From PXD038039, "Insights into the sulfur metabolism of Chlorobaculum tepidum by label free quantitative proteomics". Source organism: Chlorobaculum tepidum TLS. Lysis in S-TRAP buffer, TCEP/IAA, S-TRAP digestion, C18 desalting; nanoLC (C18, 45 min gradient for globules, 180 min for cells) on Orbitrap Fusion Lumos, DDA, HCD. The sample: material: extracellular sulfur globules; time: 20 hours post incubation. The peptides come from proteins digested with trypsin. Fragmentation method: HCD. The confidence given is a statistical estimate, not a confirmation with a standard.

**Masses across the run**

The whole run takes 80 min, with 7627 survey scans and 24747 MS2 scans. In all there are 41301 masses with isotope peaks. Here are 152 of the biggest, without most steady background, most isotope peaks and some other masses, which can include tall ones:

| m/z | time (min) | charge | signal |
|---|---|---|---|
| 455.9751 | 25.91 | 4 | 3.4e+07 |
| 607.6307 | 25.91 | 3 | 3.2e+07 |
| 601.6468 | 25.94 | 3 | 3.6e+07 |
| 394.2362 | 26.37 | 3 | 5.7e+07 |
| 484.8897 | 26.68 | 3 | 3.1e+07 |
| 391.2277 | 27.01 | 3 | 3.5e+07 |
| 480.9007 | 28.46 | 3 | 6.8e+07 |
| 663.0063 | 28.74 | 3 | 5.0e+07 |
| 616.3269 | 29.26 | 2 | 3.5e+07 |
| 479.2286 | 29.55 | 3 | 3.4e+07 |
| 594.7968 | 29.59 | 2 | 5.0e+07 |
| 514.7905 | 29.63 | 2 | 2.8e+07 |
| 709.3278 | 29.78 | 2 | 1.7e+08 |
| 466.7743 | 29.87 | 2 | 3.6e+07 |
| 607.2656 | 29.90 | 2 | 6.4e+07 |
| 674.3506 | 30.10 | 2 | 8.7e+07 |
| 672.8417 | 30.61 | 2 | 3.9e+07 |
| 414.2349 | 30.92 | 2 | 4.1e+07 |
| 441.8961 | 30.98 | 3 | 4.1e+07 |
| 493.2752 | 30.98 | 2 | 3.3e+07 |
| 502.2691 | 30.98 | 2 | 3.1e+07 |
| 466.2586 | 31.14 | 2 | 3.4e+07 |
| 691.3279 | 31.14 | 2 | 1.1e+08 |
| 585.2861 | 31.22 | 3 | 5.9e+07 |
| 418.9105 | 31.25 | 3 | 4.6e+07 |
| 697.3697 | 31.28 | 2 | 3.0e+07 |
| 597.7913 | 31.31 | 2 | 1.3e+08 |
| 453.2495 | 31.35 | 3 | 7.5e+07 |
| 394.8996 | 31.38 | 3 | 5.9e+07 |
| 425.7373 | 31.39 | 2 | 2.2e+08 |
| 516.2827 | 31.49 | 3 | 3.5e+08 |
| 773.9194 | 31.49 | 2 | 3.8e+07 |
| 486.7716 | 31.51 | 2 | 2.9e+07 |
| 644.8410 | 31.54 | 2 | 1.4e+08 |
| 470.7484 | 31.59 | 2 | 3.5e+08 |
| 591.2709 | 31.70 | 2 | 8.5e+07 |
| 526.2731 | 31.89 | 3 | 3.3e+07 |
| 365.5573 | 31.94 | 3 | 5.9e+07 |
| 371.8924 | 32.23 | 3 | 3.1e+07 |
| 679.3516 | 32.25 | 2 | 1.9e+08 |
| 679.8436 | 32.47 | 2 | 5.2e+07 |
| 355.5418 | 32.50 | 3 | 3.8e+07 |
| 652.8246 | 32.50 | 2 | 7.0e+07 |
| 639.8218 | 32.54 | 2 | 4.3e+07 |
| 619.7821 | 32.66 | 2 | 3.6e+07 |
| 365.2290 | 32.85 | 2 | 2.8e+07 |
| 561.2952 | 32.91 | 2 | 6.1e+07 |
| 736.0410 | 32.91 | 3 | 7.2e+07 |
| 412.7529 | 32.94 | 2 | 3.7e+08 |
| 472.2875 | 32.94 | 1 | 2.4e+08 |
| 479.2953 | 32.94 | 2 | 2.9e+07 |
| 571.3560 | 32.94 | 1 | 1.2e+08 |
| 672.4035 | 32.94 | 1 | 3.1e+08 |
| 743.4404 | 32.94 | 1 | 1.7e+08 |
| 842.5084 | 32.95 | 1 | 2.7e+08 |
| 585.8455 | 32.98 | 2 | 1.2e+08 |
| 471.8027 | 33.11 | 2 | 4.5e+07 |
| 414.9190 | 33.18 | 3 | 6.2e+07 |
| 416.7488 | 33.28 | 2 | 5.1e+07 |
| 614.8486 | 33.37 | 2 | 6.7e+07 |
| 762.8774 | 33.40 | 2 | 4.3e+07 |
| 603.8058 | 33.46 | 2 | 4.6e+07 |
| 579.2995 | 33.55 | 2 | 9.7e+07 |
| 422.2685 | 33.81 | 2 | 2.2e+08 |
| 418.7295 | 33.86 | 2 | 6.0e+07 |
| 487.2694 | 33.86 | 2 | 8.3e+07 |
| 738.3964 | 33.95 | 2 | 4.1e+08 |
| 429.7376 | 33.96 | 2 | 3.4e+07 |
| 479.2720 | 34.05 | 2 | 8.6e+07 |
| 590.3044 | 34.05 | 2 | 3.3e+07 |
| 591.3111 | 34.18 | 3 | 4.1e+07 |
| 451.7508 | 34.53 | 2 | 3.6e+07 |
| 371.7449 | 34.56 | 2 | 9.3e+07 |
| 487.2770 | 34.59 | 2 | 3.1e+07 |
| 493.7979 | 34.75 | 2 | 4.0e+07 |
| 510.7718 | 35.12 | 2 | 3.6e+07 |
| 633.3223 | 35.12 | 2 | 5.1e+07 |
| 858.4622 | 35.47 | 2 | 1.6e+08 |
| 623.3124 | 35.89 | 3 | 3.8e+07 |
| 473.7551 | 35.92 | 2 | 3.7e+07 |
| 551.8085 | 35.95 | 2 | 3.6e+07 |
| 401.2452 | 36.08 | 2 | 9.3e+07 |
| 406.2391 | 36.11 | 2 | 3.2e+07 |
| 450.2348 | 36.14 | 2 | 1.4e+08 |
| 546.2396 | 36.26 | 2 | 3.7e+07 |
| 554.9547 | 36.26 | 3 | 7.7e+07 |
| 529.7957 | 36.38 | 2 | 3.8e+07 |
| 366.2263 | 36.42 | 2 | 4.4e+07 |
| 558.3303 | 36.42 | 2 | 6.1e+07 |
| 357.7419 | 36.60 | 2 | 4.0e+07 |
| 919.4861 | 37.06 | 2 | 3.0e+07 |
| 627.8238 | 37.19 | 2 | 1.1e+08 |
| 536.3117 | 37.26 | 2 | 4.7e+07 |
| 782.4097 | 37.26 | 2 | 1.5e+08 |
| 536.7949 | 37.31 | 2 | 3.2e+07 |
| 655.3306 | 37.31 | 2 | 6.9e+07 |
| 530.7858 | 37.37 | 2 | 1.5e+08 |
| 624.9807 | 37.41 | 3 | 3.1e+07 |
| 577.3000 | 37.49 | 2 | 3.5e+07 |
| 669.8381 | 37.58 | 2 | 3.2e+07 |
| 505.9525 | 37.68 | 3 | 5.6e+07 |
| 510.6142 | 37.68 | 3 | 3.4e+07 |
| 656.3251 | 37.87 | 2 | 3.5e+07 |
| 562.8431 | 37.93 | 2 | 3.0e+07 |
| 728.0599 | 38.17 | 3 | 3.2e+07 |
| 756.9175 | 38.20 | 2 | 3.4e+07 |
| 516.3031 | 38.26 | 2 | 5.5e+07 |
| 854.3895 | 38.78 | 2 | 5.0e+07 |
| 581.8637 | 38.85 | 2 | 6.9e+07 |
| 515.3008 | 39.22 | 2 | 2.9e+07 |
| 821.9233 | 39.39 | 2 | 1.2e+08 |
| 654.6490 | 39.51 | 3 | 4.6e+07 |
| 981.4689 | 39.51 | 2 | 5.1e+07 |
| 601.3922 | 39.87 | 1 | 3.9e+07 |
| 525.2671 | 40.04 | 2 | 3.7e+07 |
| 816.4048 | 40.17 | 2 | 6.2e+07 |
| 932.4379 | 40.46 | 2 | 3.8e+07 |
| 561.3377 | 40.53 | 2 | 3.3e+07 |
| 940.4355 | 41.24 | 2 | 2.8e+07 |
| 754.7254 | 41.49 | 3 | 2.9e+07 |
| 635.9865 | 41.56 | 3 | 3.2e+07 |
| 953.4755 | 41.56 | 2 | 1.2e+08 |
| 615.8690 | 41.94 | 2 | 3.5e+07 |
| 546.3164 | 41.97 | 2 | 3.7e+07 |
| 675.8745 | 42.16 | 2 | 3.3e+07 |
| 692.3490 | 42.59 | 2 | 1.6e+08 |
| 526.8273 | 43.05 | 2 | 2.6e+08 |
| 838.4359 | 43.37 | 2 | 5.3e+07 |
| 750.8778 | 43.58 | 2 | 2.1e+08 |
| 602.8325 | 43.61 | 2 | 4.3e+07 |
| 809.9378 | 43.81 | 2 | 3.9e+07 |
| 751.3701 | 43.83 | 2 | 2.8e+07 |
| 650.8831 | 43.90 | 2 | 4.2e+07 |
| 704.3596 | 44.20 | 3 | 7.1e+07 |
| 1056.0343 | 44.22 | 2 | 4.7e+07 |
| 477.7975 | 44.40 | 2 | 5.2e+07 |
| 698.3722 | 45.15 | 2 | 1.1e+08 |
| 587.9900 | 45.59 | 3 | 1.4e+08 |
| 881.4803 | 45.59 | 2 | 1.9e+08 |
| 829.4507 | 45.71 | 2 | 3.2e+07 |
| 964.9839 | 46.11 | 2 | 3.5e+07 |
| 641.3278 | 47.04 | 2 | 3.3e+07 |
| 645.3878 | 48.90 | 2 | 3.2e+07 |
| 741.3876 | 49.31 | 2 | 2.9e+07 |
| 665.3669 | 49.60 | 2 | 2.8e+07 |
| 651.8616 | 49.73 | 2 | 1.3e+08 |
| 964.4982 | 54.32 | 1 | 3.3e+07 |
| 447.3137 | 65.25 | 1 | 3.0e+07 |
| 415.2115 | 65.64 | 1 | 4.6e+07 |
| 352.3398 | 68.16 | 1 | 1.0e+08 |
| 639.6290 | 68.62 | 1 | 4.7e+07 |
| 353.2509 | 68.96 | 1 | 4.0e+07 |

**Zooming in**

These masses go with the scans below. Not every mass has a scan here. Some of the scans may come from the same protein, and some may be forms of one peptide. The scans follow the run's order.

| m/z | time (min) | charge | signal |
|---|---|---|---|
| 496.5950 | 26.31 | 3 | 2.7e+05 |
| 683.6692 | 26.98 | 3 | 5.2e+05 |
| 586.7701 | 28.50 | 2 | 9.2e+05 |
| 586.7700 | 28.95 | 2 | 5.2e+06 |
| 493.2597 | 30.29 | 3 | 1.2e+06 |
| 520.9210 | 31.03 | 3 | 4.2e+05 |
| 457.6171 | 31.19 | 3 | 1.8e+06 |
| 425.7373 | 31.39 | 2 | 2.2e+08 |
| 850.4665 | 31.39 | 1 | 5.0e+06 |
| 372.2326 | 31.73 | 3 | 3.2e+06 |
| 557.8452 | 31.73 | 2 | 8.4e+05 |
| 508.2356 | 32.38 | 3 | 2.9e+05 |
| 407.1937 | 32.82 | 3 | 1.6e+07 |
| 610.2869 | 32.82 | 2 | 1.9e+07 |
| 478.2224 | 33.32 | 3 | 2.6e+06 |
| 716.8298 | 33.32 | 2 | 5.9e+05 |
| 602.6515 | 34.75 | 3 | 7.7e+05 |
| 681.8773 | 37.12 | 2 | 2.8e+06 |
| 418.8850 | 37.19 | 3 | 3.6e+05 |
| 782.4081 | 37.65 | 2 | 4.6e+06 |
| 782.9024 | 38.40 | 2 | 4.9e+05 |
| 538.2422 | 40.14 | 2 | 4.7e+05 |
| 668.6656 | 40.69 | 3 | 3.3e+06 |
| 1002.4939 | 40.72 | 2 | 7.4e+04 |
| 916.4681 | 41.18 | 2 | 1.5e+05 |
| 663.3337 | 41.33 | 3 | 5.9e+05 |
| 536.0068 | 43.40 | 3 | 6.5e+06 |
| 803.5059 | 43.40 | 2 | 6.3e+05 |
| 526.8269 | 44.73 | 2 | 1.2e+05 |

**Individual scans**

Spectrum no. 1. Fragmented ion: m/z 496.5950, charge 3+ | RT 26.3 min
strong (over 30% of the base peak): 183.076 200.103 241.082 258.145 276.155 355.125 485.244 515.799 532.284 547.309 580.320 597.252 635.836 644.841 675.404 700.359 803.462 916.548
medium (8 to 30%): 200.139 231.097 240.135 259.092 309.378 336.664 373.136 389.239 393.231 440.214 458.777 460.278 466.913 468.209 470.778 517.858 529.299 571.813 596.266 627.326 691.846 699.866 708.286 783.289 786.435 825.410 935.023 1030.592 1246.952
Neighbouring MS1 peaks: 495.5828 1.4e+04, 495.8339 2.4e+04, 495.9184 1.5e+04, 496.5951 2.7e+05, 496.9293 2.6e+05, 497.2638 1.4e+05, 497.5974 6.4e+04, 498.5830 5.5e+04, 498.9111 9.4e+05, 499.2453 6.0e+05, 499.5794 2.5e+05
Interpretation: AQEENLQKSALEK
Match confidence: 99%
Protein: Outer membrane protein OmpH (ompH, Q8KFR8)
Peaks accounted for: 183.076 is b2-NH3, 200.103 is b2, 231.097 is int(EE-CO), 241.082 is int(EE-H2O), 258.145 is y2-H2O, 259.092 is int(EE), 276.155 is y2, 355.125 is int(EEN-H2O), 373.136 is int(EEN), 389.239 is y3, 393.231 is y7-H2O^2+, 458.777 is y8^2+, 460.278 is y4, 515.799 is y9^2+, 529.299 is y5-H2O, 547.309 is y5, 580.320 is y10^2+, 635.836 is y11-H2O^2+, 644.841 is y11^2+, 675.404 is y6, 699.866 is y12-H2O^2+, 700.359 is y12-NH3^2+, 786.435 is y7-NH3, 803.462 is y7, 916.548 is y8, 1030.592 is y9

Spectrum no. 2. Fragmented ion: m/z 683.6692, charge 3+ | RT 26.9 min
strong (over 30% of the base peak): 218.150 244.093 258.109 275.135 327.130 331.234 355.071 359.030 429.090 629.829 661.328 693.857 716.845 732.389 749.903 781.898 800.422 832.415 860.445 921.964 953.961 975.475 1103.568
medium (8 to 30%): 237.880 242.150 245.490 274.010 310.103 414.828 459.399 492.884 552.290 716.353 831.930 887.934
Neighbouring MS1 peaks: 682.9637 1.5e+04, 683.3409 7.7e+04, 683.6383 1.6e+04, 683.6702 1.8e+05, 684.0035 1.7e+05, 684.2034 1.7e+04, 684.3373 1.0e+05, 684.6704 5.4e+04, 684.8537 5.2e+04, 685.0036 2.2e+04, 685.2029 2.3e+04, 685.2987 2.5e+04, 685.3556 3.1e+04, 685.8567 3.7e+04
Interpretation: AADQTLQAM[Oxidation]KN[Deamidated]QSNAELAK
Match confidence: 98%
Protein: Outer membrane protein OmpH (ompH, Q8KFR8)
Peaks accounted for: 218.150 is y2, 242.150 is int(LQ), 244.093 is int(DQ), 258.109 is b3, 331.234 is y3, 552.290 is y10^2+, 661.328 is y12^2+, 716.353 is y13-H2O^2+, 716.845 is y13-NH3^2+, 732.389 is y7, 781.898 is y14^2+, 800.422 is y15-CH4SO^2+, 832.415 is y15^2+, 860.445 is y8, 887.934 is y16-NH3^2+, 921.964 is y17-CH4SO^2+, 953.961 is y17^2+, 975.475 is y9, 1103.568 is y10

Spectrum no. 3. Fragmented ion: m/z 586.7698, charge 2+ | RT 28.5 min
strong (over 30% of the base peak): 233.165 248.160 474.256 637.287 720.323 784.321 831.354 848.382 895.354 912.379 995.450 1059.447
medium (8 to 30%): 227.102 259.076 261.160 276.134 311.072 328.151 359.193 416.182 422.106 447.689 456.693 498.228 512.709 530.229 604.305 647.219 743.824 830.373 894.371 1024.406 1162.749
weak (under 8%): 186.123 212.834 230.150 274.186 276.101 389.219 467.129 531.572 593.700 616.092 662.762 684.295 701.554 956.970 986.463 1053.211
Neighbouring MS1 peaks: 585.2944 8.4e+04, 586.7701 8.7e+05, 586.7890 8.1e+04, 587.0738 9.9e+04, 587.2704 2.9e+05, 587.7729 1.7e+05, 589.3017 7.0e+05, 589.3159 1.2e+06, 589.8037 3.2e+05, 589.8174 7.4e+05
Interpretation: IFQM[Oxidation]M[Dioxidation]PETK
Match confidence: 90%
Protein: Outer membrane protein OmpH (ompH, Q8KFR8)
Peaks accounted for: 227.102 is int(PE), 230.150 is y2-H2O, 233.165 is a2, 248.160 is y2, 261.160 is b2, 276.101 is int(QM[Oxidation]), 276.134 is int(FQ), 311.072 is int(M[Oxidation]M[Dioxidation]), 328.151 is int(PET), 359.193 is y3-H2O, 389.219 is b3, 447.689 is y7-H2O^2+, 456.693 is y7^2+, 474.256 is y4, 498.228 is y8-CH4SO^2+, 530.229 is y8^2+, 637.287 is y5, 720.323 is y6-CH4SO, 784.321 is y6, 848.382 is y7-CH4SO, 894.371 is y7-H2O, 895.354 is y7-NH3, 912.379 is y7, 995.450 is y8-CH4SO, 1059.447 is y8

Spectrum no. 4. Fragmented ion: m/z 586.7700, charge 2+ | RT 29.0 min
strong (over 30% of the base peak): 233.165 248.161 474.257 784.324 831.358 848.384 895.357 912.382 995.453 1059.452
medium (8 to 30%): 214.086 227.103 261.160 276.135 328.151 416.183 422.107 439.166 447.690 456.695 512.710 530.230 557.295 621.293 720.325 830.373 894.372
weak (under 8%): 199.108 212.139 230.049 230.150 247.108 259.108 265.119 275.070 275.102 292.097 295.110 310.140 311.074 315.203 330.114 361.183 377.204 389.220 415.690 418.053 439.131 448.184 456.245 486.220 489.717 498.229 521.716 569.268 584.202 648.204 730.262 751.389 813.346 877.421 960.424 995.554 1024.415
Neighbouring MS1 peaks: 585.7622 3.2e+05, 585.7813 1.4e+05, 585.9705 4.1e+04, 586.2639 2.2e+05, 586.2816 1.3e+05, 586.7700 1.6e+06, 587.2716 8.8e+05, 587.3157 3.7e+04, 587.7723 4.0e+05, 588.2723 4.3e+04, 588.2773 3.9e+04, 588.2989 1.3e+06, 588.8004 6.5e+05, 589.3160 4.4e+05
Same precursor as scan 3. A modification may sit on another residue here, which would move the fragments between the two sites. Recurring here: that scan's b3, y2, y4, y6, y7, y7^2+, y8 and y8^2+.
Interpretation: IFQM[Dioxidation]M[Oxidation]PETK
Match confidence: 90%
Protein: Outer membrane protein OmpH (ompH, Q8KFR8)
Peaks accounted for: 199.108 is int(PE-CO), 227.103 is int(PE), 230.150 is y2-H2O, 233.165 is a2, 248.161 is y2, 261.160 is b2, 276.135 is int(FQ), 292.097 is int(QM[Dioxidation]), 310.140 is int(PET-H2O), 311.074 is int(M[Dioxidation]M[Oxidation]), 328.151 is int(PET), 377.204 is y3, 389.220 is b3, 439.131 is int(QM[Dioxidation]M[Oxidation]), 439.166 is int(FQM[Dioxidation]), 447.690 is y7-H2O^2+, 448.184 is y7-NH3^2+, 456.245 is y4-H2O, 456.695 is y7^2+, 474.257 is y4, 498.229 is y8-CH4SO^2+, 521.716 is y8-NH3^2+, 530.230 is y8^2+, 557.295 is y5-CH4SO, 621.293 is y5, 720.325 is y6-CH4SO, 784.324 is y6, 848.384 is y7-CH4SO, 894.372 is y7-H2O, 895.357 is y7-NH3, 912.382 is y7, 995.453 is y8-CH4SO, 1059.452 is y8

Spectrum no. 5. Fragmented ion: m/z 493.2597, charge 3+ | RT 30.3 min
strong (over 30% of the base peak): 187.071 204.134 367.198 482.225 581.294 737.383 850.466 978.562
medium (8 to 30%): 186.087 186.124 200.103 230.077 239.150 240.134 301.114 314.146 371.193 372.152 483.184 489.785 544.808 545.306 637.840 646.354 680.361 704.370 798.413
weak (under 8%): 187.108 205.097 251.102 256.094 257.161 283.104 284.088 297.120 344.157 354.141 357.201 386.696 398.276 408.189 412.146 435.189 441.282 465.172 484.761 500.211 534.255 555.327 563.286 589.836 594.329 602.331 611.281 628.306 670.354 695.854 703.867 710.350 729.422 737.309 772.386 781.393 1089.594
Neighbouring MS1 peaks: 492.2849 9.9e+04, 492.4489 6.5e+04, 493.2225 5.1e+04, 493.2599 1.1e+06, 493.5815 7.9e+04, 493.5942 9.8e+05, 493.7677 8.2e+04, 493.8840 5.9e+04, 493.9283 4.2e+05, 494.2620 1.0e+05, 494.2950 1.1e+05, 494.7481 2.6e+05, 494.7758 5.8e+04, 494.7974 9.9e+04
Interpretation: ADNAQKIGVVDYGK
Match confidence: 99%
Protein: Outer membrane protein OmpH (ompH, Q8KFR8)
Peaks accounted for: 186.087 is int(NA), 186.124 is y2-H2O, 187.071 is b2, 187.108 is y2-NH3, 200.103 is int(AQ), 204.134 is y2, 230.077 is int(DN), 257.161 is int(QK), 283.104 is b3-H2O, 284.088 is b3-NH3, 301.114 is b3, 314.146 is int(NAQ), 344.157 is a4, 354.141 is b4-H2O, 367.198 is y3, 371.193 is int(GVVD), 372.152 is b4, 398.276 is int(KIGV), 435.189 is int(VDYG), 441.282 is int(AQKI), 482.225 is y4, 483.184 is b5-NH3, 489.785 is y9^2+, 500.211 is b5, 544.808 is y10-H2O^2+, 545.306 is y10-NH3^2+, 563.286 is y5-H2O, 581.294 is y5, 611.281 is b6-NH3, 628.306 is b6, 637.840 is y12-NH3^2+, 646.354 is y12^2+, 680.361 is y6, 703.867 is y13^2+, 704.370 is y13^2+ iso1, 737.383 is y7, 798.413 is b8, 850.466 is y8, 978.562 is y9, 1089.594 is y10-NH3

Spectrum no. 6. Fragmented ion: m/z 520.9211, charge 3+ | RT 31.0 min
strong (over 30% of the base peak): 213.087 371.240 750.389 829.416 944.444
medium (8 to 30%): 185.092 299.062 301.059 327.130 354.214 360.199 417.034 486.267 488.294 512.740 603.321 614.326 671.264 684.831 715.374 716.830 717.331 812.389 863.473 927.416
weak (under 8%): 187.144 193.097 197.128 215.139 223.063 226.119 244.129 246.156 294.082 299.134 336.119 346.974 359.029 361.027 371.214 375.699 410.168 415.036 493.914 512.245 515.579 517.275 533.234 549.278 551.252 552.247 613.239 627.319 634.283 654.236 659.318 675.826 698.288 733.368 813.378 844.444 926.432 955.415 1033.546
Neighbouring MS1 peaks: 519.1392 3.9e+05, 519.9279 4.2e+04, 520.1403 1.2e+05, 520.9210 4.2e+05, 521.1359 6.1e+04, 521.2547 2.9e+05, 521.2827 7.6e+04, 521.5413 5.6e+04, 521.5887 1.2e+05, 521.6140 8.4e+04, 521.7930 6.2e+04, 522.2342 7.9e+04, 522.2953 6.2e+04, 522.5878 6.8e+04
Interpretation: KDGYSM[Oxidation]IFDKNAR
Match confidence: 99%
Protein: Outer membrane protein OmpH (ompH, Q8KFR8)
Peaks accounted for: 226.119 is b2-H2O, 244.129 is b2, 246.156 is y2, 336.119 is int(DGY), 360.199 is y3, 375.699 is y6^2+, 488.294 is y4, 517.275 is y9-CH4SO^2+, 533.234 is b5-H2O, 549.278 is y9^2+, 551.252 is b5, 603.321 is y5, 627.319 is y11-CH4SO^2+, 634.283 is b6-CH4SO, 659.318 is y11^2+, 684.831 is y12-CH4SO^2+, 698.288 is b6, 716.830 is y12^2+, 717.331 is y12^2+ iso1, 733.368 is y6-NH3, 750.389 is y6, 863.473 is y7, 1033.546 is y9-CH4SO

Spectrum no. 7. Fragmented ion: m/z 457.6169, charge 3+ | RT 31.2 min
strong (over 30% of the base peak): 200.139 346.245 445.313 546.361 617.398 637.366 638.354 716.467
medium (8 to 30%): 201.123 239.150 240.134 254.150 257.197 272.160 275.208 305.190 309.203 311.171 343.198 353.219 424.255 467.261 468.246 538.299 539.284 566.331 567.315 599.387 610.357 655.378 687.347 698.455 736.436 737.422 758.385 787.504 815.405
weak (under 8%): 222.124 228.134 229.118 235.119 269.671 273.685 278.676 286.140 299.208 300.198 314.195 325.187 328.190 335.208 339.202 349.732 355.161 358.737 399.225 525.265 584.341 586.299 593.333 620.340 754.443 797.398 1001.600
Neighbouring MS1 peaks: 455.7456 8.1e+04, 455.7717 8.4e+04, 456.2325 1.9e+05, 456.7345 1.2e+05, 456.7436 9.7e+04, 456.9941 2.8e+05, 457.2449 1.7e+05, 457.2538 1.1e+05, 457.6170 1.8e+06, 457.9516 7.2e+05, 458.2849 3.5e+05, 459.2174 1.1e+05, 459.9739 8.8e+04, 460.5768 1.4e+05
Interpretation: QKIDVAVATVAKK
Match confidence: 99%
Protein: Outer membrane protein OmpH (ompH, Q8KFR8)
Peaks accounted for: 200.139 is int(AK), 201.123 is int(TV), 229.118 is int(ID), 239.150 is b2-H2O, 240.134 is b2-NH3, 254.150 is int(VAT-H2O), 257.197 is y2-H2O, 272.160 is int(VAT), 273.685 is y5^2+, 275.208 is y2, 286.140 is int(DVA), 299.208 is int(VAK), 300.198 is y6-H2O^2+, 309.203 is y6^2+, 328.190 is b6^2+, 343.198 is int(AVAT), 346.245 is y3, 349.732 is y7-H2O^2+, 353.219 is b3-NH3, 358.737 is y7^2+, 399.225 is int(IDVA), 445.313 is y4, 467.261 is b4-H2O, 468.246 is b4-NH3, 546.361 is y5, 566.331 is b5-H2O, 567.315 is b5-NH3, 584.341 is b5, 599.387 is y6-H2O, 617.398 is y6, 637.366 is b6-H2O, 638.354 is b6-NH3, 655.378 is b6, 698.455 is y7-H2O, 716.467 is y7, 736.436 is b7-H2O, 737.422 is b7-NH3, 754.443 is b7, 787.504 is y8, 1001.600 is y10

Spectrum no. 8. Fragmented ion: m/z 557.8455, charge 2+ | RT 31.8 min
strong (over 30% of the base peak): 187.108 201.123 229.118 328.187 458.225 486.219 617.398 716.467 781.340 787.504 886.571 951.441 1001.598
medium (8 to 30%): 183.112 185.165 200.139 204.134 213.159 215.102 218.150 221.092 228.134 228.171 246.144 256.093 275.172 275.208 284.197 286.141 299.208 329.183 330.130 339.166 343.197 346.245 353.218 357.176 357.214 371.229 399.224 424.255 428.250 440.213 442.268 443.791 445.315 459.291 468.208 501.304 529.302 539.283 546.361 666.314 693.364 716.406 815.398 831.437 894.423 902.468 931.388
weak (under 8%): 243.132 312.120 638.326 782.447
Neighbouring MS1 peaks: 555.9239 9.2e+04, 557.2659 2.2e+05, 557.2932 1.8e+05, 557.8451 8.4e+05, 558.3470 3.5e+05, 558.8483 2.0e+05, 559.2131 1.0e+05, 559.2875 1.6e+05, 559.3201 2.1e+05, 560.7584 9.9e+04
Against scan 7, the neutral mass is about 256.15 Da lighter. Shared peaks include scan 7's y2, y3, y4, y5, y6, y7, y8 and y10. Moved by the same mass: scan 7's b5 to 328.187 (b3 here), b6 to 399.224 (b4 here).
Interpretation: IDVAVATVAKK
Match confidence: 99%
Protein: Outer membrane protein OmpH (ompH, Q8KFR8)
Peaks accounted for: 187.108 is int(DV-CO), 200.139 is int(AK), 201.123 is a2, 215.102 is int(DV), 229.118 is b2, 275.208 is y2, 286.141 is int(DVA), 299.208 is int(VAK), 328.187 is b3, 343.197 is int(AVAT), 346.245 is y3, 371.229 is a4, 399.224 is b4, 443.791 is y9^2+, 445.315 is y4, 501.304 is y10^2+, 546.361 is y5, 617.398 is y6, 716.467 is y7, 787.504 is y8, 886.571 is y9, 1001.598 is y10

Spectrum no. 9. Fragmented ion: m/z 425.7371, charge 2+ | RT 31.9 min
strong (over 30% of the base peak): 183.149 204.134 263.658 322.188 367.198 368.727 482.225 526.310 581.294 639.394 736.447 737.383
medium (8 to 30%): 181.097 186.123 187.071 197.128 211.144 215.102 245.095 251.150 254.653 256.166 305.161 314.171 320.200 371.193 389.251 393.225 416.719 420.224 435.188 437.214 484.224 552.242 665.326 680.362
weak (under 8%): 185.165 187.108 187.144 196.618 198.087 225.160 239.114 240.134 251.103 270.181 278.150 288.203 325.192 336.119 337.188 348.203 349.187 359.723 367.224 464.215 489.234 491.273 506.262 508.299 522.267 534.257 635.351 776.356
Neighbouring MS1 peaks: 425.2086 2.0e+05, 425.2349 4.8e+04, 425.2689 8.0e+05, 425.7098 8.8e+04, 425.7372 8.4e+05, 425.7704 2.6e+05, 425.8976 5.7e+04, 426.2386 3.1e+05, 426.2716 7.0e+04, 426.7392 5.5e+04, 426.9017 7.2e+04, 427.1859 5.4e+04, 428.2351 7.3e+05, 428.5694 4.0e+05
Compared with scan 5, this peptide measures about 627.30 Da lighter. The peaks in common include scan 5's y2, y3, y4, y5, y6 and y7.
Interpretation: IGVVDYGK
Match confidence: 99%
Protein: Outer membrane protein OmpH (ompH, Q8KFR8)
Peaks accounted for: 186.123 is y2-H2O, 187.108 is y2-NH3, 204.134 is y2, 256.166 is int(GVV), 270.181 is b3, 314.171 is int(VVD), 336.119 is int(DYG), 349.187 is y3-H2O, 367.198 is y3, 371.193 is int(GVVD), 435.188 is int(VDYG), 464.215 is y4-H2O, 482.225 is y4, 581.294 is y5, 680.362 is y6, 737.383 is y7

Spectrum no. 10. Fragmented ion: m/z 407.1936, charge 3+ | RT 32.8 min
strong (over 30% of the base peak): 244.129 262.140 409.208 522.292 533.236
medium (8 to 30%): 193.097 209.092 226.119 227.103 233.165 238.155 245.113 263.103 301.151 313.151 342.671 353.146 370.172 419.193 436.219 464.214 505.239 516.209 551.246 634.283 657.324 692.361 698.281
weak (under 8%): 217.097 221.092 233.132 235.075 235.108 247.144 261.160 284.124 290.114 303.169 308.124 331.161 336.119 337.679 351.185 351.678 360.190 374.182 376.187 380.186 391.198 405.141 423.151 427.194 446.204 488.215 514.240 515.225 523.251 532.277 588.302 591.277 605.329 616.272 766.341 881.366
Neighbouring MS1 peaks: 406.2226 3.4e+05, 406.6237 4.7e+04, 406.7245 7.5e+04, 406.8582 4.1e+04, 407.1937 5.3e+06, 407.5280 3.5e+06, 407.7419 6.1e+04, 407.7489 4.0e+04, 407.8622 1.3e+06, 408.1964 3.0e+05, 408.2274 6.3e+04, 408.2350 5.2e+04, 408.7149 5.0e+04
Against scan 6, the neutral mass is about 341.18 Da lighter. Recurring here: that scan's b2, b5 and b6. Shifted by that mass: scan 6's y5 to 262.140 (y2 here), y6 to 409.208 (y3 here), y7 to 522.292 (y4 here).
Interpretation: KDGYSM[Oxidation]IFDK
Match confidence: 99%
Protein: Outer membrane protein OmpH (ompH, Q8KFR8)
Peaks accounted for: 193.097 is int(GY-CO), 221.092 is int(GY), 226.119 is b2-H2O, 227.103 is b2-NH3, 233.165 is int(IF-CO), 235.075 is int(SM[Oxidation]), 235.108 is int(FD-CO), 244.129 is b2, 245.113 is y2-NH3, 261.160 is int(IF), 262.140 is y2, 263.103 is int(FD), 284.124 is b3-NH3, 290.114 is int(GYS-H2O), 301.151 is b3, 308.124 is int(GYS), 336.119 is int(DGY), 370.172 is y6-NH3^2+, 376.187 is int(IFD), 391.198 is y3-H2O, 409.208 is y3, 423.151 is int(DGYS), 436.219 is a4, 446.204 is b4-H2O, 464.214 is b4, 522.292 is y4, 523.251 is a5, 533.236 is b5-H2O, 551.246 is b5, 605.329 is y5-CH4SO, 634.283 is b6-CH4SO, 692.361 is y6-CH4SO, 698.281 is b6

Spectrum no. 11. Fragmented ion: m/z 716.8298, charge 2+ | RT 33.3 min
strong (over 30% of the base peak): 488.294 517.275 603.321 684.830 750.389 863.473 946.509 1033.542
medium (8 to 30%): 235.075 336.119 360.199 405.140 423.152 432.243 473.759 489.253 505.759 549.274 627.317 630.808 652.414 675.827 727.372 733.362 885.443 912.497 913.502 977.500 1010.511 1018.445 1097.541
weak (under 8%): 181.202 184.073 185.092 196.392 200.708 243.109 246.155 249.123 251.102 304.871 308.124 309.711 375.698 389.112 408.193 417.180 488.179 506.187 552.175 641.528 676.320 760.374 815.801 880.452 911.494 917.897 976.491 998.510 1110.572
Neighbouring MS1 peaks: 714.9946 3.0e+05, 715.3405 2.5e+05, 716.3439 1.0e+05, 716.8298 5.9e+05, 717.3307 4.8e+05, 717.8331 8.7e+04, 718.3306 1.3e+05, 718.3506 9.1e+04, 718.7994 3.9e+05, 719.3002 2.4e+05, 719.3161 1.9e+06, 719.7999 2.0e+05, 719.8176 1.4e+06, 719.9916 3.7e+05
Relative to scan 6, this peptide measures about 128.10 Da lighter. Recurring here: that scan's y2, y3, y4, y5, y6, y6^2+, y7 and y9^2+. Moved by the same mass: scan 6's b5 to 423.152 (b4 here).
Interpretation: DGYSM[Oxidation]IFDKNAR
Match confidence: 99%
Protein: Outer membrane protein OmpH (ompH, Q8KFR8)
Peaks accounted for: 235.075 is int(SM[Oxidation]), 246.155 is y2, 251.102 is int(YS), 308.124 is a3, 336.119 is b3, 360.199 is y3, 375.698 is y6^2+, 405.140 is b4-H2O, 408.193 is int(M[Oxidation]IF), 423.152 is b4, 432.243 is y7^2+, 473.759 is y8-CH4SO^2+, 488.294 is y4, 505.759 is y8^2+, 506.187 is b5-CH4SO, 517.275 is y9-CH4SO^2+, 549.274 is y9^2+, 552.175 is b5-H2O, 603.321 is y5, 630.808 is y10^2+, 684.830 is p-CH4SO^2+, 733.362 is y6-NH3, 750.389 is y6, 863.473 is y7, 946.509 is y8-CH4SO, 1010.511 is y8, 1033.542 is y9-CH4SO, 1097.541 is y9

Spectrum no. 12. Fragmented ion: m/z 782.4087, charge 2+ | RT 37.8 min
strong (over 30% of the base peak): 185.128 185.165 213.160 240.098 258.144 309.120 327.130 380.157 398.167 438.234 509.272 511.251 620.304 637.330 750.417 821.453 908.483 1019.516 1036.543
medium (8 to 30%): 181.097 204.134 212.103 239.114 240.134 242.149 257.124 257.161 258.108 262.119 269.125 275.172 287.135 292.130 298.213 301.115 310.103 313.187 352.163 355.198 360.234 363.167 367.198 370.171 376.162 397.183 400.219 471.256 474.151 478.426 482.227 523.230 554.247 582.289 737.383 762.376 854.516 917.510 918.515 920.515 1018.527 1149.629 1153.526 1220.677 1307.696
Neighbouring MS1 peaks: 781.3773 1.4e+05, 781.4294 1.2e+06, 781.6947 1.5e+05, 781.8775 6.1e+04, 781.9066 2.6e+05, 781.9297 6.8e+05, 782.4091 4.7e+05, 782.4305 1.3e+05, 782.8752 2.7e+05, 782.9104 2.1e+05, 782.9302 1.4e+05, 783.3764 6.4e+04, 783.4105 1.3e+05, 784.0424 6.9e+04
Interpretation: QQSALQSAIQAYQK
Match confidence: 99%
Protein: Outer membrane protein OmpH (ompH, Q8KFR8)
Peaks accounted for: 185.128 is int(AL), 239.114 is b2-H2O, 240.098 is b2-NH3, 242.149 is int(LQ), 257.124 is b2, 257.161 is y2-H2O, 258.144 is y2-NH3, 269.125 is int(QSA-H2O), 275.172 is y2, 287.135 is int(QSA), 292.130 is int(YQ), 313.187 is int(ALQ), 327.130 is b3-NH3, 363.167 is int(QAY), 397.183 is b4-H2O, 398.167 is b4-NH3, 400.219 is int(QSAL), 438.234 is y3, 509.272 is y4, 511.251 is b5-NH3, 620.304 is y5-NH3, 637.330 is y5, 750.417 is y6, 821.453 is y7, 908.483 is y8, 1018.527 is y9-H2O, 1019.516 is y9-NH3, 1036.543 is y9, 1149.629 is y10, 1307.696 is y12

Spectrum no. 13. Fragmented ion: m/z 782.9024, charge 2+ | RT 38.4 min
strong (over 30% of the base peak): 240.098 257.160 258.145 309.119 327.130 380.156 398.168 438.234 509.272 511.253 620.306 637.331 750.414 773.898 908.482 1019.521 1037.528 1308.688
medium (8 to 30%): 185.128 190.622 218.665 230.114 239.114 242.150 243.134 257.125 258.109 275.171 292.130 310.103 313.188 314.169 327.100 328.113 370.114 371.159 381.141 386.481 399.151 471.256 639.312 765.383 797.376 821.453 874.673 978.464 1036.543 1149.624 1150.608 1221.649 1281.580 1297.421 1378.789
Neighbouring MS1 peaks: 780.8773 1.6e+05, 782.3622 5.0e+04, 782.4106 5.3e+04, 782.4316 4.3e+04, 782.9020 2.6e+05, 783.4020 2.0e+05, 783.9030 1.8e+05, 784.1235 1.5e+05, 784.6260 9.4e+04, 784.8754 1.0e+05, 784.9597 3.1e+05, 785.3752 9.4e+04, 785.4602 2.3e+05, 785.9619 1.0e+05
Interpretation: QQSALQ[Deamidated]SAIQAYQK
Match confidence: 40%
Protein: Outer membrane protein OmpH (ompH, Q8KFR8), if the peptide is right
Peaks accounted for: 185.128 is int(AL), 239.114 is b2-H2O, 240.098 is b2-NH3, 242.150 is int(IQ), 243.134 is int(LQ[Deamidated]), 257.125 is b2, 257.160 is y2-H2O, 258.145 is y2-NH3, 275.171 is y2, 292.130 is int(YQ), 313.188 is int(AIQ), 314.169 is int(ALQ[Deamidated]), 327.130 is b3-NH3, 398.168 is b4-NH3, 438.234 is y3, 509.272 is y4, 511.253 is b5-NH3, 620.306 is y5-NH3, 637.331 is y5, 639.312 is b6-H2O, 750.414 is y6, 773.898 is p-H2O^2+, 797.376 is b8-H2O, 821.453 is y7, 908.482 is y8, 1019.521 is y9-H2O, 1037.528 is y9, 1150.608 is y10, 1221.649 is y11, 1308.688 is y12

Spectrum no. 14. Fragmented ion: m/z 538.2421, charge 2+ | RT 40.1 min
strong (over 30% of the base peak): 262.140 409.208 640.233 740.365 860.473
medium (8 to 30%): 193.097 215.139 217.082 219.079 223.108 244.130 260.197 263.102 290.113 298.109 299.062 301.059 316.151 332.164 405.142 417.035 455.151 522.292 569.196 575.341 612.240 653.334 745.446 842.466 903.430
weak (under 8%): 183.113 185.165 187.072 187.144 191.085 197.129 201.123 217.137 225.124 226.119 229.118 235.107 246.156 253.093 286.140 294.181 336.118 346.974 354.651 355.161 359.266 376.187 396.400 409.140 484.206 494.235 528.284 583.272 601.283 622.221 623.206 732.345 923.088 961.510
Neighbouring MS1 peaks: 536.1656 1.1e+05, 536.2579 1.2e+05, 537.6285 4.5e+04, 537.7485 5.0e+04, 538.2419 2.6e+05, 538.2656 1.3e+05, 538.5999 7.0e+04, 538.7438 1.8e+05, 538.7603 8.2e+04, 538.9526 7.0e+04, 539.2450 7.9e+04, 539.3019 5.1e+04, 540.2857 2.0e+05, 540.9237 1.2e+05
Against scan 10, the neutral mass is about 144.09 Da lighter. Shared peaks include that scan's y2, y3 and y4.
Interpretation: DGYSMIFDK
Match confidence: 99%
Protein: Outer membrane protein OmpH (ompH, Q8KFR8)
Peaks accounted for: 244.130 is y2-H2O, 262.140 is y2, 332.164 is int(SMI), 336.118 is b3, 376.187 is int(IFD), 405.142 is b4-H2O, 409.208 is y3, 522.292 is y4, 653.334 is y5, 740.365 is y6, 903.430 is y7

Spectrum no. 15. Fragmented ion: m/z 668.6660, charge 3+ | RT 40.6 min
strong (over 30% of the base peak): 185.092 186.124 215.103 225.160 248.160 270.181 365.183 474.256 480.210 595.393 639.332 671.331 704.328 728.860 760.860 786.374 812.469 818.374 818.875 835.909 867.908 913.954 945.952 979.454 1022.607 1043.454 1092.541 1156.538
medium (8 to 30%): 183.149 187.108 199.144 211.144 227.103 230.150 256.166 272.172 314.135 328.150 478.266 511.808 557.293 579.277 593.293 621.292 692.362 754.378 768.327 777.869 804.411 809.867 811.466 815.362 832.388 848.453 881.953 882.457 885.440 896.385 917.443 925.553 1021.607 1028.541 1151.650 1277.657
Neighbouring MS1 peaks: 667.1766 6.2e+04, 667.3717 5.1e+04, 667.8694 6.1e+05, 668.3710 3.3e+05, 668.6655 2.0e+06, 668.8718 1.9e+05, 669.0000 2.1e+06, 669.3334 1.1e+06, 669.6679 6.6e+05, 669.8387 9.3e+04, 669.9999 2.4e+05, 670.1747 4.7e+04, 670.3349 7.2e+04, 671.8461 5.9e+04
Against scan 4, this peptide measures about 831.45 Da heavier. Recurring here: that scan's y2, y4 and y5. Shifted by that mass, divided by the ion's charge: scan 4's y8^2+ to 945.952 (y16^2+ here).
Interpretation: IGVVDYGKIFQM[Dioxidation]M[Oxidation]PETK
Match confidence: 85%
Protein: Outer membrane protein OmpH (ompH, Q8KFR8)
Peaks accounted for: 230.150 is y2-H2O, 248.160 is y2, 256.166 is int(GVV), 270.181 is b3, 328.150 is int(PET), 474.256 is y4, 557.293 is y5-CH4SO, 621.292 is y5, 728.860 is y12-CH4SO^2+, 760.860 is y12^2+, 786.374 is y13-CH4SO^2+, 809.867 is y13-NH3^2+, 818.374 is y13^2+, 818.875 is y13^2+ iso1, 835.909 is y14-CH4SO^2+, 867.908 is y14^2+, 885.440 is y15-CH4SO^2+, 913.954 is y16-CH4SO^2+, 917.443 is y15^2+, 945.952 is y16^2+

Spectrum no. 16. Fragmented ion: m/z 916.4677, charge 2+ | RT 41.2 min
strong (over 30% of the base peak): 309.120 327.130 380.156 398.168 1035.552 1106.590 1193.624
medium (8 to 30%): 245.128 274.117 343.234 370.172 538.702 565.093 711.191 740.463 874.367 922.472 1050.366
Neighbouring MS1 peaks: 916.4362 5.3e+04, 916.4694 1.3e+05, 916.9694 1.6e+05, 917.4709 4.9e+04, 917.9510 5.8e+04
Interpretation: [Gln->pyro-Glu]-QQSALQSAIQAYQKER
Match confidence: 90%
Protein: Outer membrane protein OmpH (ompH, Q8KFR8)
Peaks accounted for: 309.120 is b3-H2O, 327.130 is b3, 370.172 is a4, 380.156 is b4-H2O, 398.168 is b4, 922.472 is y7, 1035.552 is y8, 1106.590 is y9, 1193.624 is y10

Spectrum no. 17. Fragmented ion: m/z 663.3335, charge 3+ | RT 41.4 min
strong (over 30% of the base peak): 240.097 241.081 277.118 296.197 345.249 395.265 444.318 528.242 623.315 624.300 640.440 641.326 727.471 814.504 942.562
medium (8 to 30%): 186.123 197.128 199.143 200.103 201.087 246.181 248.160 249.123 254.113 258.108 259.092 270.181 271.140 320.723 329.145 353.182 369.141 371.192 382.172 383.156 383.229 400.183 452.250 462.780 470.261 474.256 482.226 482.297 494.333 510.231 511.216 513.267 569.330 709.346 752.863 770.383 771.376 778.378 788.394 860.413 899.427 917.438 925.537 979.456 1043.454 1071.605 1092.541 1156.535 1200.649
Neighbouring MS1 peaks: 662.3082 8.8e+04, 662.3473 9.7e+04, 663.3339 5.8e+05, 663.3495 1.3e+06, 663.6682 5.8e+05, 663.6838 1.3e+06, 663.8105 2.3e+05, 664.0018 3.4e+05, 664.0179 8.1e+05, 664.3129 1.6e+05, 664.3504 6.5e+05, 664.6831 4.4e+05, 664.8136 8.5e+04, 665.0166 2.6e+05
Against scan 15, this peptide measures about 16.00 Da lighter. The peaks in common include scan 15's b3, y2 and y4. Shifted by that mass, divided by the ion's charge: scan 15's y12^2+ to 752.863.
Interpretation: IGVVDYGKIFQM[Oxidation]M[Oxidation]PETK
Match confidence: 90%
Protein: Outer membrane protein OmpH (ompH, Q8KFR8)
Peaks accounted for: 248.160 is y2, 270.181 is b3, 474.256 is y4, 752.863 is y12^2+, 979.456 is y8-CH4SO, 1043.454 is y8, 1092.541 is y9-CH4SO, 1156.535 is y9
Another precursor seems to contribute: QAAEQLFEEQSSPVVVVK, 3+, precursor 663.35. Ions: 200.103 is b2, 246.181 is y2, 271.140 is b3, 345.249 is y3, 400.183 is b4, 444.318 is y4, 528.242 is b5, 640.440 is y6, 641.326 is b6, 727.471 is y7, 788.394 is b7, 814.504 is y8, 917.438 is b8, 942.562 is y9, 1071.605 is y10, 1200.649 is y11

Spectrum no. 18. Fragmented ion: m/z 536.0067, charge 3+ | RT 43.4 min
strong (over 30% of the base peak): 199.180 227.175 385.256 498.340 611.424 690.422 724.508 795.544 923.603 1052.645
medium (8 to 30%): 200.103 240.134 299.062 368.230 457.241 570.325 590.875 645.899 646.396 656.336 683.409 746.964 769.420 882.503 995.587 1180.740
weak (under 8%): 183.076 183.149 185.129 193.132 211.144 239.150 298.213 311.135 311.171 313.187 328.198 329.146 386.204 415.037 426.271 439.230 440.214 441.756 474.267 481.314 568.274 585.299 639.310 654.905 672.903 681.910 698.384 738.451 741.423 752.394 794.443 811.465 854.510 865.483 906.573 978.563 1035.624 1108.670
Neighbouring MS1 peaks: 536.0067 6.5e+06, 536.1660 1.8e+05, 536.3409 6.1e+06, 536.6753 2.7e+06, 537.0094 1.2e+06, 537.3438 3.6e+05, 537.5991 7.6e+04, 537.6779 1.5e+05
Interpretation: LLAQKEQALIIPIR
Match confidence: 99%
Protein: Outer membrane protein OmpH (ompH, Q8KFR8)
Peaks accounted for: 183.149 is int(IP-CO), 185.129 is int(LA), 193.132 is y3^2+, 199.180 is a2, 200.103 is int(AQ), 211.144 is int(IP), 227.175 is b2, 298.213 is b3, 311.135 is int(EQA-H2O), 313.187 is int(LAQ), 328.198 is int(AQK), 329.146 is int(EQA), 368.230 is y3-NH3, 385.256 is y3, 386.204 is int(QKE), 426.271 is b4, 441.756 is b8^2+, 457.241 is int(AQKE), 481.314 is y4-NH3, 498.340 is y4, 590.875 is y10^2+, 611.424 is y5, 645.899 is y11-H2O^2+, 646.396 is y11-NH3^2+, 654.905 is y11^2+, 681.910 is y12-NH3^2+, 683.409 is b6, 690.422 is y12^2+, 724.508 is y6, 738.451 is y13-NH3^2+, 746.964 is y13^2+, 794.443 is b7-NH3, 795.544 is y7, 811.465 is b7, 854.510 is a8, 865.483 is b8-NH3, 882.503 is b8, 906.573 is y8-NH3, 923.603 is y8, 978.563 is b9-NH3, 995.587 is b9, 1035.624 is y9-NH3, 1052.645 is y9, 1108.670 is b10, 1180.740 is y10

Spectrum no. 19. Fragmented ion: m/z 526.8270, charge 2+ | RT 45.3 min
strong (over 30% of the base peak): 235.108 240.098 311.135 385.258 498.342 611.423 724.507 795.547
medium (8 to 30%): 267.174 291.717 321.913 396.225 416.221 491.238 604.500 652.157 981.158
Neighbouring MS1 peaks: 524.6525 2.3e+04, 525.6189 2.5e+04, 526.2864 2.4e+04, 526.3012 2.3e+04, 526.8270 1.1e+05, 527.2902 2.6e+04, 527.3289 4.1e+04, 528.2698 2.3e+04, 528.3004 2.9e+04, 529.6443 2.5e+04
Against scan 18, the neutral mass is about 553.36 Da lighter. Recurring here: scan 18's y3, y4, y5, y6 and y7.
Interpretation: EQALIIPIR
Match confidence: 99%
Protein: Outer membrane protein OmpH (ompH, Q8KFR8)
Peaks accounted for: 240.098 is b2-H2O, 311.135 is b3-H2O, 385.258 is y3, 498.342 is y4, 611.423 is y5, 724.507 is y6, 795.547 is y7

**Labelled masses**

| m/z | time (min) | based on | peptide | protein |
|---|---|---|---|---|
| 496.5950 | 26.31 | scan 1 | AQEENLQKSALEK | ompH |
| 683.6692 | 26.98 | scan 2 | AADQTLQAM[Oxidation]KN[Deamidated]QSNAELAK | ompH |
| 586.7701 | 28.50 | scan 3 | IFQM[Oxidation]M[Dioxidation]PETK | ompH |
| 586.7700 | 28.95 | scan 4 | IFQM[Dioxidation]M[Oxidation]PETK | ompH |
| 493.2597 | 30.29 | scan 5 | ADNAQKIGVVDYGK | ompH |
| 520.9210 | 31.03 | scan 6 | KDGYSM[Oxidation]IFDKNAR | ompH |
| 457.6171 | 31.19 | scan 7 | QKIDVAVATVAKK | ompH |
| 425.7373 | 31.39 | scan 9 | IGVVDYGK | ompH |
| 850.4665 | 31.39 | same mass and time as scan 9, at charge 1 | IGVVDYGK | ompH |
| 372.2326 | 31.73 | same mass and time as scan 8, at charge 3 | IDVAVATVAKK | ompH |
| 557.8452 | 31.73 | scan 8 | IDVAVATVAKK | ompH |
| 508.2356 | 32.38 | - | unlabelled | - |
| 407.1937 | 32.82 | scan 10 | KDGYSM[Oxidation]IFDK | ompH |
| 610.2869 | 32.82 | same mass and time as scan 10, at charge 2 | KDGYSM[Oxidation]IFDK | ompH |
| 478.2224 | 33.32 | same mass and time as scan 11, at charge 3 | DGYSM[Oxidation]IFDKNAR | ompH |
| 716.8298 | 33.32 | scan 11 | DGYSM[Oxidation]IFDKNAR | ompH |
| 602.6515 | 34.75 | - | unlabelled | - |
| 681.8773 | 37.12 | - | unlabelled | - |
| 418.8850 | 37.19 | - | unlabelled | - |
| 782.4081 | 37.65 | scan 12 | QQSALQSAIQAYQK | ompH |
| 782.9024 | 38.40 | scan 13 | QQSALQ[Deamidated]SAIQAYQK (only a guess) | ompH, if the peptide is right |
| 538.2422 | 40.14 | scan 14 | DGYSMIFDK | ompH |
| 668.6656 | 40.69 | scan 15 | IGVVDYGKIFQM[Dioxidation]M[Oxidation]PETK | ompH |
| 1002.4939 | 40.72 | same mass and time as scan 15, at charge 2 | IGVVDYGKIFQM[Dioxidation]M[Oxidation]PETK | ompH |
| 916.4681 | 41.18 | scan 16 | [Gln->pyro-Glu]-QQSALQSAIQAYQKER | ompH |
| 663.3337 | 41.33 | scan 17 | IGVVDYGKIFQM[Oxidation]M[Oxidation]PETK | ompH |
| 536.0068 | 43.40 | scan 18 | LLAQKEQALIIPIR | ompH |
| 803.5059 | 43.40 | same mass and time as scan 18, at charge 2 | LLAQKEQALIIPIR | ompH |
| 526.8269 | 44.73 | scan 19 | EQALIIPIR | ompH |

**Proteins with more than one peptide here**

- Scans 1, 2, 3, 4, 5, 6, 7, 8, 9, 10, 11, 12, 14, 15, 16, 17, 18 and 19: 16 peptides of Outer membrane protein OmpH (ompH, Q8KFR8). These scans cover residues 41-98, 110-122 and 125-163 of its 183 residues. Scan 13 may belong here too.